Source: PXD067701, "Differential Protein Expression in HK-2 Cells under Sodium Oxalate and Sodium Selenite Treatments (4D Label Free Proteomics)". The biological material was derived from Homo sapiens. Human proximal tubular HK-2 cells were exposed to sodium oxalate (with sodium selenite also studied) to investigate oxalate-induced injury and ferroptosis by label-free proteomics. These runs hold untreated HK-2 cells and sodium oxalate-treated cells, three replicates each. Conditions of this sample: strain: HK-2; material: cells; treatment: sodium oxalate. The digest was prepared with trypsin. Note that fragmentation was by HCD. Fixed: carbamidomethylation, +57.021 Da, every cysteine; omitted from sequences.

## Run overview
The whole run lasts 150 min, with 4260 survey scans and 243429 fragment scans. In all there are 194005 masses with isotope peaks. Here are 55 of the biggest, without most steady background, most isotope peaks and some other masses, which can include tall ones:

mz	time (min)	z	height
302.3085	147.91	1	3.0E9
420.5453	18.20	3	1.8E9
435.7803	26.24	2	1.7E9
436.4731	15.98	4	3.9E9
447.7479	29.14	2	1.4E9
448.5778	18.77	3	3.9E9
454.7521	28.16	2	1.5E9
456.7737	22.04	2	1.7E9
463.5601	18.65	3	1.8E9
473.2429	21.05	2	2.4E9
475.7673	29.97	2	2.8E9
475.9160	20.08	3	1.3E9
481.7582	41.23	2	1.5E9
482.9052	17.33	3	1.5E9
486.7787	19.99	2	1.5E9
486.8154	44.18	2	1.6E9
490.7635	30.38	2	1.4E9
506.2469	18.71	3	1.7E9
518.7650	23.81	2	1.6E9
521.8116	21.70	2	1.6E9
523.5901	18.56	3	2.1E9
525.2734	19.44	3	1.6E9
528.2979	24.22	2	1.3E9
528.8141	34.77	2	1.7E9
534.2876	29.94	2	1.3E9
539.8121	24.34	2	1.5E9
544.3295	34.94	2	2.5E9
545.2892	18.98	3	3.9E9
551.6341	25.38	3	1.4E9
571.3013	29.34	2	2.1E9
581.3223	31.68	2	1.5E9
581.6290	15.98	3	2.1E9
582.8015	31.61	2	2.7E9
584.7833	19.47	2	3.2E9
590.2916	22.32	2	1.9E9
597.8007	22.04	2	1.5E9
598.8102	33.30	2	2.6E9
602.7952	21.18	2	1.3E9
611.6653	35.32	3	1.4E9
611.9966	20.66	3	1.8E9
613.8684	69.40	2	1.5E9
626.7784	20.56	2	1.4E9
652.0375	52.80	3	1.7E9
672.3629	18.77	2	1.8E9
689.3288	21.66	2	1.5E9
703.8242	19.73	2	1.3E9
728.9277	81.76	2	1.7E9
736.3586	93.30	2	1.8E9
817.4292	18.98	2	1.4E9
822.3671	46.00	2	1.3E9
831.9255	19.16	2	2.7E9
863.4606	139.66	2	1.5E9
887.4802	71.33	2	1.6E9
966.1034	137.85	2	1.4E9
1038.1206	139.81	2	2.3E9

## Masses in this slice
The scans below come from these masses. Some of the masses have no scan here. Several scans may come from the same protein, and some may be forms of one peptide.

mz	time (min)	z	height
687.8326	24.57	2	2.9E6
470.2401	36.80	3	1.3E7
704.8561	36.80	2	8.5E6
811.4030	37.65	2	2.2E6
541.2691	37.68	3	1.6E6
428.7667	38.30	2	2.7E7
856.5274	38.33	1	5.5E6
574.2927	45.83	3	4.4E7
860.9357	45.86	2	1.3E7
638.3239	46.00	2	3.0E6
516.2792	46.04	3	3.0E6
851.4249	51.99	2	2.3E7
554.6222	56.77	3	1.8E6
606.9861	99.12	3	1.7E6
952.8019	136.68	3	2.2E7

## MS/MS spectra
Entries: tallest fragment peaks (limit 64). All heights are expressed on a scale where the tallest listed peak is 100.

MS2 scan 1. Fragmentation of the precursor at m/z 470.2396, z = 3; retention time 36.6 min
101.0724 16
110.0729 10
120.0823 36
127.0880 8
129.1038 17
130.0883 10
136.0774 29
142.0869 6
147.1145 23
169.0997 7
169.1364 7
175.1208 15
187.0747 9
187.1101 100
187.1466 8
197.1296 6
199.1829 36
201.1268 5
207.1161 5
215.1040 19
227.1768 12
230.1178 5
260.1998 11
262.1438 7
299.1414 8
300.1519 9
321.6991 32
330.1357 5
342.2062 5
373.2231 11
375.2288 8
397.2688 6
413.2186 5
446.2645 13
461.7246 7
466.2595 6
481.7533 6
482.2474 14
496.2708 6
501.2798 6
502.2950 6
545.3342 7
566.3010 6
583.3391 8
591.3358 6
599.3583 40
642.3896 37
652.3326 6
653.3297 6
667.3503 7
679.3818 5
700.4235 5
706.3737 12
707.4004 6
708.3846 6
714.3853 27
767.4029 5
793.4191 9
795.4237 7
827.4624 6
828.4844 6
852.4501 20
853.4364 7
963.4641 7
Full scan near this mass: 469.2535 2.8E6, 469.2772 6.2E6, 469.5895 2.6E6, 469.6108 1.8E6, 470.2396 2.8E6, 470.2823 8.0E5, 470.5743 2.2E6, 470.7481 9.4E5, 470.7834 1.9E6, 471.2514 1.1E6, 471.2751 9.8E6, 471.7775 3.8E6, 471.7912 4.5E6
Fragment assignments: 147.1145 y_1, 260.1998 y_2, 583.3391 y_4, 795.4237 y_6, 852.4501 y_7, 215.1040 b_2, 330.1357 b_3, 129.1038 y_1-H2O, 130.0883 y_1-NH3, 566.3010 y_4-NH3, 963.4641 y_8-NH3, 481.7533 y_8-H2O++, 482.2474 y_8-NH3++, 187.1101 a_2, 101.0724 imm. Q, 110.0729 imm. H
Call: DVDVQGPDWHLK, probability 99%

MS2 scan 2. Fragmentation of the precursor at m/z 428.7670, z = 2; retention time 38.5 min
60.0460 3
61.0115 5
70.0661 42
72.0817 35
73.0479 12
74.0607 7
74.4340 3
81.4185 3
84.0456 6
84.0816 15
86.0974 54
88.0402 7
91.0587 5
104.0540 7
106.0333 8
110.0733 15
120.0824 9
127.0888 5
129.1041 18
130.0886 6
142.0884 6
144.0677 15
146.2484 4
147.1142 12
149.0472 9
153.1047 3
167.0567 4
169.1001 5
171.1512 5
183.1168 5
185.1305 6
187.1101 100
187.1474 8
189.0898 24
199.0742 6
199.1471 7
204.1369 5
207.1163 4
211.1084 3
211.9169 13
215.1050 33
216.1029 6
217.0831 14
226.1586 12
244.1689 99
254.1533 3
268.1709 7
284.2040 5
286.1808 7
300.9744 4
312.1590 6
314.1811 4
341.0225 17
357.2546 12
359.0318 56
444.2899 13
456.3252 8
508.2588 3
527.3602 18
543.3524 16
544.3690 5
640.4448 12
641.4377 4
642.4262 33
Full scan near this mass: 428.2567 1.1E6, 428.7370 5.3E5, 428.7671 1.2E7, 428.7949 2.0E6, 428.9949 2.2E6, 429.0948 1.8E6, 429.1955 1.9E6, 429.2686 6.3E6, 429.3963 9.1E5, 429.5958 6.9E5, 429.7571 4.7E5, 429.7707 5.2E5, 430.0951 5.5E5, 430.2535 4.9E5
Fragment assignments: 147.1142 y_1, 244.1689 y_2, 357.2546 y_3, 444.2899 y_4, 543.3524 y_5, 642.4262 y_6, 215.1050 b_2, 129.1041 y_1-H2O, 130.0886 y_1-NH3, 226.1586 y_2-H2O, 88.0402 a_1, 187.1101 a_2, 286.1808 a_3, 171.1512 VV-CO internal, 199.1471 VV internal, 60.0460 imm. S, 70.0661 imm. P, 72.0817 imm. V, 84.0816 imm. K-NH3, 86.0974 imm. L/I
Call: DVVVSLPK, probability 99%

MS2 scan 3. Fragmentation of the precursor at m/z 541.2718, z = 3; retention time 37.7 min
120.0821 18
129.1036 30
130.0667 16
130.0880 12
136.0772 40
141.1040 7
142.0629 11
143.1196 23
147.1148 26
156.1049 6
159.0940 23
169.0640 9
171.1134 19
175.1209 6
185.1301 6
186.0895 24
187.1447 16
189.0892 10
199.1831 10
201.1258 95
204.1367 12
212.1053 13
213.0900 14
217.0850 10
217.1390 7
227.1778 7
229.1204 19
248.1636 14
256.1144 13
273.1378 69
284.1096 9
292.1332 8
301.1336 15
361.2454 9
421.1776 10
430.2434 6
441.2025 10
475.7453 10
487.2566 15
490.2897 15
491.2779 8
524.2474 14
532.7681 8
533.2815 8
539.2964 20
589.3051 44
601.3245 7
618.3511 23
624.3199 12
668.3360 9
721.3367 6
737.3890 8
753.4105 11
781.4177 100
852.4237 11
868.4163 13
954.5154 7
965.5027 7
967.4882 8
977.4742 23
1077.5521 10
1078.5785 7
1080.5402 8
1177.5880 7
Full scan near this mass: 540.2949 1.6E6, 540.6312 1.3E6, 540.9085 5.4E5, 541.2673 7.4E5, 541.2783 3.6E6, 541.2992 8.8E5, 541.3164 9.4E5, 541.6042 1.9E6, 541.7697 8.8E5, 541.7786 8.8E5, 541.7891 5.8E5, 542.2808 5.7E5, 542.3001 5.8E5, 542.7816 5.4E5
Fragment assignments: 147.1148 y_1, 204.1367 y_2, 487.2566 y_5, 624.3199 y_6, 737.3890 y_7, 852.4237 y_8, 965.5027 y_9, 1080.5402 y_10, 1177.5880 y_11, 589.3051 y_11++, 229.1204 b_2, 129.1036 y_1-H2O, 130.0880 y_1-NH3, 524.2474 b_5-H2O, 201.1258 a_2, 441.2025 PDID internal
Call: DIDTPDIDIHGPEGK, probability 99%

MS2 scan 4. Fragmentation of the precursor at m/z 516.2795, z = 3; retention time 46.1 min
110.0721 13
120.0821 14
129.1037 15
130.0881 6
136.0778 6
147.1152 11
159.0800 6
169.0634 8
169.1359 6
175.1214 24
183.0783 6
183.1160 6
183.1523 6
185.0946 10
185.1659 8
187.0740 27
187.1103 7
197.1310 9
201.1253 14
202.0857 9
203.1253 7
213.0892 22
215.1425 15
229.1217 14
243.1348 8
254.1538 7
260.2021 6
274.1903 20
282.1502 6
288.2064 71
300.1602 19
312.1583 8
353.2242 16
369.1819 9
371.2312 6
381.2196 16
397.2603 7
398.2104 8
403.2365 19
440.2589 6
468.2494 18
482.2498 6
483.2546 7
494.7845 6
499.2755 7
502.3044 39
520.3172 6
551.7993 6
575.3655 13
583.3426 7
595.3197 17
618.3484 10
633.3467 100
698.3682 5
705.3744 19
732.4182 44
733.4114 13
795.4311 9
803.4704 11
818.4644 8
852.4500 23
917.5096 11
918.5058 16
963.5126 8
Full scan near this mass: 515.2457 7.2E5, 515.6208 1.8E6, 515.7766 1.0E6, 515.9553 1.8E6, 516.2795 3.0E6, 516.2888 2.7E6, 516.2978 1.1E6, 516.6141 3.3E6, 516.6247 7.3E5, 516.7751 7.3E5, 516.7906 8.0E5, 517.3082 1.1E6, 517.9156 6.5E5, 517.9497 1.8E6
Fragment assignments: 147.1152 y_1, 260.2021 y_2, 397.2603 y_3, 583.3426 y_4, 698.3682 y_5, 795.4311 y_6, 398.2104 y_6++, 852.4500 y_7, 618.3484 y_11++, 483.2546 y_13+++, 197.1310 b_2, 312.1583 b_3, 468.2494 b_5, 129.1037 y_1-H2O, 130.0881 y_1-NH3, 482.2498 y_8-NH3++, 169.1359 a_2, 440.2589 a_5, 110.0721 imm. H
Call: VPDVGVQGPDWHLK, probability 90%

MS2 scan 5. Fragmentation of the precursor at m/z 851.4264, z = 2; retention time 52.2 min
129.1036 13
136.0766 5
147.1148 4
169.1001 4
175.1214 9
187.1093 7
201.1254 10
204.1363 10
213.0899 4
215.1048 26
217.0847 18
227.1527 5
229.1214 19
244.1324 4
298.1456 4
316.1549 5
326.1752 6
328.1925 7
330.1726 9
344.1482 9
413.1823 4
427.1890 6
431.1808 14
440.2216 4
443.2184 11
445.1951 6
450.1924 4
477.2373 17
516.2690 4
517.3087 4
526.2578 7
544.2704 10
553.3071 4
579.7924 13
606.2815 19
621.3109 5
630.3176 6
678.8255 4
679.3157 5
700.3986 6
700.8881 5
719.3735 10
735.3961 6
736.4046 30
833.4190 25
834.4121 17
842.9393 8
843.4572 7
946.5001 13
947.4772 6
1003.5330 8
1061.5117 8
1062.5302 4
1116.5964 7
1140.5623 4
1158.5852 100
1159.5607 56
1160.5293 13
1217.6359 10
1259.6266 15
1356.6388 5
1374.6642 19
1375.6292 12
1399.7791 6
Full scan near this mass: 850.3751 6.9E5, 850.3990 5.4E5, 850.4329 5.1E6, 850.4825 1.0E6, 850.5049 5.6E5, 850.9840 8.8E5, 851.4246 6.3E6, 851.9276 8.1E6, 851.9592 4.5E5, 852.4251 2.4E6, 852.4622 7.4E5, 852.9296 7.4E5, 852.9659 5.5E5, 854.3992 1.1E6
Fragment assignments: 147.1148 y_1, 204.1363 y_2, 477.2373 y_5, 606.2815 y_6, 719.3735 y_7, 833.4190 y_8, 946.5001 y_9, 1061.5117 y_10, 1158.5852 y_11, 579.7924 y_11++, 1259.6266 y_12, 630.3176 y_12++, 1374.6642 y_13, 215.1048 b_2, 328.1925 b_3, 443.2184 b_4, 544.2704 b_5, 129.1036 y_1-H2O, 316.1549 y_3-NH3, 1140.5623 y_11-H2O, 621.3109 y_12-H2O++, 1356.6388 y_13-H2O, 678.8255 y_13-H2O++, 679.3157 y_13-NH3++, 526.2578 b_5-H2O, 187.1093 a_2, 201.1254 DI-CO internal, 213.0899 PD internal, 217.0847 DT internal, 229.1214 DI internal, 326.1752 PDI internal, 330.1726 IDT internal, 344.1482 DID internal, 440.2216 PDIN internal, 553.3071 PDINI internal
Call: VDIDTPDINIEGSEGK, probability 99%

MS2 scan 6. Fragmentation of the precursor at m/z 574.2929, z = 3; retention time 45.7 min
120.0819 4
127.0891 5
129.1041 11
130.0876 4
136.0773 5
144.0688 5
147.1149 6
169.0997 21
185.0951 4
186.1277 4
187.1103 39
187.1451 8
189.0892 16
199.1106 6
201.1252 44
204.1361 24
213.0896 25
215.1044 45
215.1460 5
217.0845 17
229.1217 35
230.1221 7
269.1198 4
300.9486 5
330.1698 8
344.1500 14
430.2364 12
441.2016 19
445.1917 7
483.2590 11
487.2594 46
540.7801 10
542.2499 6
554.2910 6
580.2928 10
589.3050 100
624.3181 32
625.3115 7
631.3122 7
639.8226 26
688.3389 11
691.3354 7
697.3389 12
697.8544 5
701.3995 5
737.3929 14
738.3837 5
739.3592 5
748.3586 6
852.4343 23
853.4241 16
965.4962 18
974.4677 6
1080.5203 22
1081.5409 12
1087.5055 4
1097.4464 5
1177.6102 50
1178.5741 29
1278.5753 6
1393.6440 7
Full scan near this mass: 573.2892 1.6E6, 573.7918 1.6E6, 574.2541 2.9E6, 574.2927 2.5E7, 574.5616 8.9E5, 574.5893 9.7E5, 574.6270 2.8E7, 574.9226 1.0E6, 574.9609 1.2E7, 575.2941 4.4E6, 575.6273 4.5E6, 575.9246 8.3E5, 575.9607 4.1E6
Compared with scan 3, this peptide measures about 99.06 Da heavier. Recurring here: scan 3's y_5, y_6, y_7, y_8, y_9, y_10, y_11 and y_11++.
Fragment assignments: 147.1149 y_1, 204.1361 y_2, 430.2364 y_4, 487.2594 y_5, 624.3181 y_6, 737.3929 y_7, 852.4343 y_8, 965.4962 y_9, 483.2590 y_9++, 1080.5203 y_10, 540.7801 y_10++, 1177.6102 y_11, 589.3050 y_11++, 639.8226 y_12++, 1393.6440 y_13, 697.3389 y_13++, 215.1044 b_2, 129.1041 y_1-H2O, 130.0876 y_1-NH3, 580.2928 y_11-H2O++, 631.3122 y_12-NH3++, 688.3389 y_13-H2O++, 187.1103 a_2, 185.0951 PD-CO internal, 189.0892 DT-CO internal, 199.1106 TP internal, 201.1252 DI-CO internal, 213.0896 PD internal, 217.0845 DT internal, 229.1217 DI internal, 330.1698 IDT internal, 344.1500 DID internal, 441.2016 PDID internal, 554.2910 PDIDI internal
Call: VDIDTPDIDIHGPEGK, probability 99%

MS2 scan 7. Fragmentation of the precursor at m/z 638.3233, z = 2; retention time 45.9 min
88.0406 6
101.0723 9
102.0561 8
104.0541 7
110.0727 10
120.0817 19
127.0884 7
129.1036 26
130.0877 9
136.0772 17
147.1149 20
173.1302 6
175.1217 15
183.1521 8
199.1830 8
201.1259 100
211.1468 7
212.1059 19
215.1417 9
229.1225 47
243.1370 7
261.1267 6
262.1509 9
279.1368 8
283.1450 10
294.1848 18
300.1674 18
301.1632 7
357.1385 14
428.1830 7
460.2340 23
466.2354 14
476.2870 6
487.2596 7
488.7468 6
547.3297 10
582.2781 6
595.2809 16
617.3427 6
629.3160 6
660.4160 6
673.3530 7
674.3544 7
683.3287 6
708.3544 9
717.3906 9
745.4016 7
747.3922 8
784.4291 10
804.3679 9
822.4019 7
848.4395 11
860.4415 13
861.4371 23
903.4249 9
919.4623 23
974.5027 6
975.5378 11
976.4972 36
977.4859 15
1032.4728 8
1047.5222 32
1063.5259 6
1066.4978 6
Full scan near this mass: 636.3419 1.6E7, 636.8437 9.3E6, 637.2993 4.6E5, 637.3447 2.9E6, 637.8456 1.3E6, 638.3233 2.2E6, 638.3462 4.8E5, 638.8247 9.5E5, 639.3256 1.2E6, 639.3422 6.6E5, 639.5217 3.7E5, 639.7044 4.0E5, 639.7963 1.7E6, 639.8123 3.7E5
Fragment assignments: 147.1149 y_1, 294.1848 y_2, 466.2354 y_4, 595.2809 y_5, 822.4019 y_7, 919.4623 y_8, 460.2340 y_8++, 976.4972 y_9, 488.7468 y_9++, 1047.5222 y_10, 229.1225 b_2, 129.1036 y_1-H2O, 130.0877 y_1-NH3, 88.0406 a_1, 201.1259 a_2, 629.3160 precursor-H2O++, 212.1059 PN internal, 215.1417 LE-CO internal, 243.1370 LE internal, 102.0561 imm. E, 120.0817 imm. F
Call: DIAGPNLEGDFK, probability 99%

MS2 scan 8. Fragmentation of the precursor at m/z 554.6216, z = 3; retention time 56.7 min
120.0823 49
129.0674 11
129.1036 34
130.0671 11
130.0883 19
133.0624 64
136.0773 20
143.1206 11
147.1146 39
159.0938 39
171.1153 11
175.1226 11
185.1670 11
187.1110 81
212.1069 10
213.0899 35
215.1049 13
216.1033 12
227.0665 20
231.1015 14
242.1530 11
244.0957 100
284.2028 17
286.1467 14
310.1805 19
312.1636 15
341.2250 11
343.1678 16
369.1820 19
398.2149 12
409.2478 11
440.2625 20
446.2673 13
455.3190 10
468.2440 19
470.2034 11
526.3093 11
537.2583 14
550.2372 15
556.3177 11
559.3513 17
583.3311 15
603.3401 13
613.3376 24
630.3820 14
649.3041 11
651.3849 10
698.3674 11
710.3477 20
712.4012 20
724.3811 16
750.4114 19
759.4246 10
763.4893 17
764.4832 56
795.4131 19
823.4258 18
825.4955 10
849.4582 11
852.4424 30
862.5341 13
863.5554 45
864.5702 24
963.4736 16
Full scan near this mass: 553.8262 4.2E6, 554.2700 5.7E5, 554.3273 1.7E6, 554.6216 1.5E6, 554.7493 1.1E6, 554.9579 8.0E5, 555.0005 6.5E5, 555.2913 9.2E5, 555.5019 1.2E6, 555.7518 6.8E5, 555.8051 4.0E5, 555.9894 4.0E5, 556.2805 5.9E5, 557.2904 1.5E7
Against scan 4, the neutral mass is about 115.03 Da heavier. Recurring here: that scan's y_1, y_4, y_5, y_6, y_6++ and y_7. Shifted by that mass: scan 4's b_2 to 312.1636 (b_3 here).
Fragment assignments: 147.1146 y_1, 583.3311 y_4, 698.3674 y_5, 795.4131 y_6, 398.2149 y_6++, 852.4424 y_7, 724.3811 y_13++, 215.1049 b_2, 312.1636 b_3, 129.1036 y_1-H2O, 130.0883 y_1-NH3, 963.4736 y_8-NH3, 187.1110 a_2, 369.1820 PDVG internal, 159.0938 imm. W
Call: DVPDVGVQGPDWHLK, probability 90%

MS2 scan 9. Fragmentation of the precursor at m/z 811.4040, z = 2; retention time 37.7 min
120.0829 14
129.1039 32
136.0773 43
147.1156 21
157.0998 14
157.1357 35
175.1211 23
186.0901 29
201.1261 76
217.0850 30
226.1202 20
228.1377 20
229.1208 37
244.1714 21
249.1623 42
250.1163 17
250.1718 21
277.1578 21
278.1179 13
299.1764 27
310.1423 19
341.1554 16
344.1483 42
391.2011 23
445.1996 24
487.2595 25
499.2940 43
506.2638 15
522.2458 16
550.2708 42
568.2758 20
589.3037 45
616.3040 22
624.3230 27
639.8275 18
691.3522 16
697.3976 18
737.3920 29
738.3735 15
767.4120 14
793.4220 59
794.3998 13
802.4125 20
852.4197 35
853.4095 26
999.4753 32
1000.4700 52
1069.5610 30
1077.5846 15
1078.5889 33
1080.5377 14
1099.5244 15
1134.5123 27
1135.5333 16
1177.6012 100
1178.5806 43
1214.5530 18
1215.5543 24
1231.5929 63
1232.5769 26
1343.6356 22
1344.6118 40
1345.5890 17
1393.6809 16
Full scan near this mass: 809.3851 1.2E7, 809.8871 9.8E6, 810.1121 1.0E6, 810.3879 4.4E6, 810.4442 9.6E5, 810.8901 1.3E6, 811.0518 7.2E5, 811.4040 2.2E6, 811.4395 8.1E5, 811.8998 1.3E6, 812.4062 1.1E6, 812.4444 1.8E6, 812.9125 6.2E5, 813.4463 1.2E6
Same neutral mass as scan 3, at another charge and at about the same time. Recurring here: that scan's y_1, y_5, y_6, y_7, y_8, y_10, y_11 and y_11++.
Fragment assignments: 147.1156 y_1, 487.2595 y_5, 624.3230 y_6, 737.3920 y_7, 852.4197 y_8, 1080.5377 y_10, 1177.6012 y_11, 589.3037 y_11++, 639.8275 y_12++, 1393.6809 y_13, 229.1208 b_2, 344.1483 b_3, 445.1996 b_4, 1135.5333 b_10, 568.2758 b_10++, 129.1039 y_1-H2O, 201.1261 a_2, 691.3522 PDIDIH internal
Call: DIDTPDIDIHGPEGK, probability 99%

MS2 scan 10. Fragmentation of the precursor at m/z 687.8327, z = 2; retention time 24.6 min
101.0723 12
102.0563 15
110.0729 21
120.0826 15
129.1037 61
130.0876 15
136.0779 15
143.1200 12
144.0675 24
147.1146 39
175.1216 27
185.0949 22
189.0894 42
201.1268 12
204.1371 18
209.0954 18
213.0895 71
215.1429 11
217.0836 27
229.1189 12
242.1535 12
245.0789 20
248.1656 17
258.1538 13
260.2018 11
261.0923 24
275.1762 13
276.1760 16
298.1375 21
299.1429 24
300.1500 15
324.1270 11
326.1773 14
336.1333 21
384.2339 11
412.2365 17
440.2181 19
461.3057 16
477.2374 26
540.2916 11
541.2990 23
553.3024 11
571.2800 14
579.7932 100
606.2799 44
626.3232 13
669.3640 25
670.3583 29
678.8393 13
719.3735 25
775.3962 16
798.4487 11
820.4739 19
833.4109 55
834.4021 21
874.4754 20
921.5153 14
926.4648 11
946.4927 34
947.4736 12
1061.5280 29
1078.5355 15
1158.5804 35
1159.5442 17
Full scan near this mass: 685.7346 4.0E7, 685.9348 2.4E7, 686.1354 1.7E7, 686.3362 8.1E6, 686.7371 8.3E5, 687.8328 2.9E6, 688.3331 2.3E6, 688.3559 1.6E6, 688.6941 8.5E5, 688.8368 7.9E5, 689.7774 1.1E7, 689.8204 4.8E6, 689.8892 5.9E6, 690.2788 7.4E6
Relative to scan 5, this peptide measures about 327.19 Da lighter. Recurring here: that scan's y_5, y_6, y_7, y_8, y_9, y_10, y_11 and y_11++. Moved by the same mass: scan 5's b_5 to 217.0836 (b_2 here).
Fragment assignments: 147.1146 y_1, 204.1371 y_2, 477.2374 y_5, 606.2799 y_6, 719.3735 y_7, 833.4109 y_8, 946.4927 y_9, 1061.5280 y_10, 1158.5804 y_11, 579.7932 y_11++, 217.0836 b_2, 129.1037 y_1-H2O, 130.0876 y_1-NH3, 571.2800 y_11-NH3++, 189.0894 a_2, 326.1773 PDI internal, 440.2181 PDIN internal, 553.3024 PDINI internal, 102.0563 imm. E
Call: DTPDINIEGSEGK, probability 99%

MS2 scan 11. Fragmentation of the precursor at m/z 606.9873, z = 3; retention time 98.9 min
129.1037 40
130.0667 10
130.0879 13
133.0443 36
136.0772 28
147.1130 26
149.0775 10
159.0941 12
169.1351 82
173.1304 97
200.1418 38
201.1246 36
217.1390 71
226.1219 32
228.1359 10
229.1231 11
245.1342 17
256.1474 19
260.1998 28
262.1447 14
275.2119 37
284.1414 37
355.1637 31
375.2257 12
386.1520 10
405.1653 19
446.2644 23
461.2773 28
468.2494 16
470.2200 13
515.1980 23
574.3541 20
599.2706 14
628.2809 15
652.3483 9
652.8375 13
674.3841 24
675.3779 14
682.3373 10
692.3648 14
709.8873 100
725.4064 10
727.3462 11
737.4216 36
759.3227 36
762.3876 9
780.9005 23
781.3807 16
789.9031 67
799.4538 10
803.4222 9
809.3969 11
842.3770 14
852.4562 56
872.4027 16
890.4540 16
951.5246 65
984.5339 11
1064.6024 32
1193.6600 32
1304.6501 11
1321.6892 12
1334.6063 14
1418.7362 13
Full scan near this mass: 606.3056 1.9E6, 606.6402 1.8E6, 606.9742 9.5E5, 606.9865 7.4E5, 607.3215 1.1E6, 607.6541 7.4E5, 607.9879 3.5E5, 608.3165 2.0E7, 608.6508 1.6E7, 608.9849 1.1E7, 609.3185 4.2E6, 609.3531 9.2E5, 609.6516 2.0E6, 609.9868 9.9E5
Fragment assignments: 147.1130 y_1, 260.1998 y_2, 574.3541 y_5, 1321.6892 y_12, 1418.7362 y_13, 709.8873 y_13++, 852.4562 y_16++, 129.1037 y_1-H2O, 130.0879 y_1-NH3, 652.3483 y_12-H2O++, 652.8375 y_12-NH3++
Call: DVDAPDIDIHGPDAKLK, probability 55%; or other, probability 45%

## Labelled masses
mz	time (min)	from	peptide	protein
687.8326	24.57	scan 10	DTPDINIEGSEGK	AHNAK
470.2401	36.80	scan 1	DVDVQGPDWHLK	AHNAK
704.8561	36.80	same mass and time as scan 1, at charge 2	DVDVQGPDWHLK	AHNAK
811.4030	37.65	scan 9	DIDTPDIDIHGPEGK	AHNAK
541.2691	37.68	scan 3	DIDTPDIDIHGPEGK	AHNAK
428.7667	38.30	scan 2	DVVVSLPK	AHNAK
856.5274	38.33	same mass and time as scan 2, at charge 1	DVVVSLPK	AHNAK
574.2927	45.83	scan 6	VDIDTPDIDIHGPEGK	AHNAK
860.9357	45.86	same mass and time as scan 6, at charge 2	VDIDTPDIDIHGPEGK	AHNAK
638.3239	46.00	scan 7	DIAGPNLEGDFK	AHNAK
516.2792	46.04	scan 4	VPDVGVQGPDWHLK	AHNAK
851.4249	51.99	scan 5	VDIDTPDINIEGSEGK	AHNAK
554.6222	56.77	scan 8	DVPDVGVQGPDWHLK	AHNAK
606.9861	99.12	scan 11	DVDAPDIDIHGPDAKLK (uncertain)	AHNAK, if the peptide is right
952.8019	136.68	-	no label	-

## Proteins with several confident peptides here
- Scans 1, 2, 3, 4, 5, 6, 7, 8, 9 and 10: 9 peptides of Neuroblast differentiation-associated protein AHNAK (AHNAK, Q09666). These scans cover residues 3007-3021, 3138-3149, 3434-3445, 3688-3695, 3712-3727 and 4096-4111 of its 5890 residues. Scan 11 may belong here too.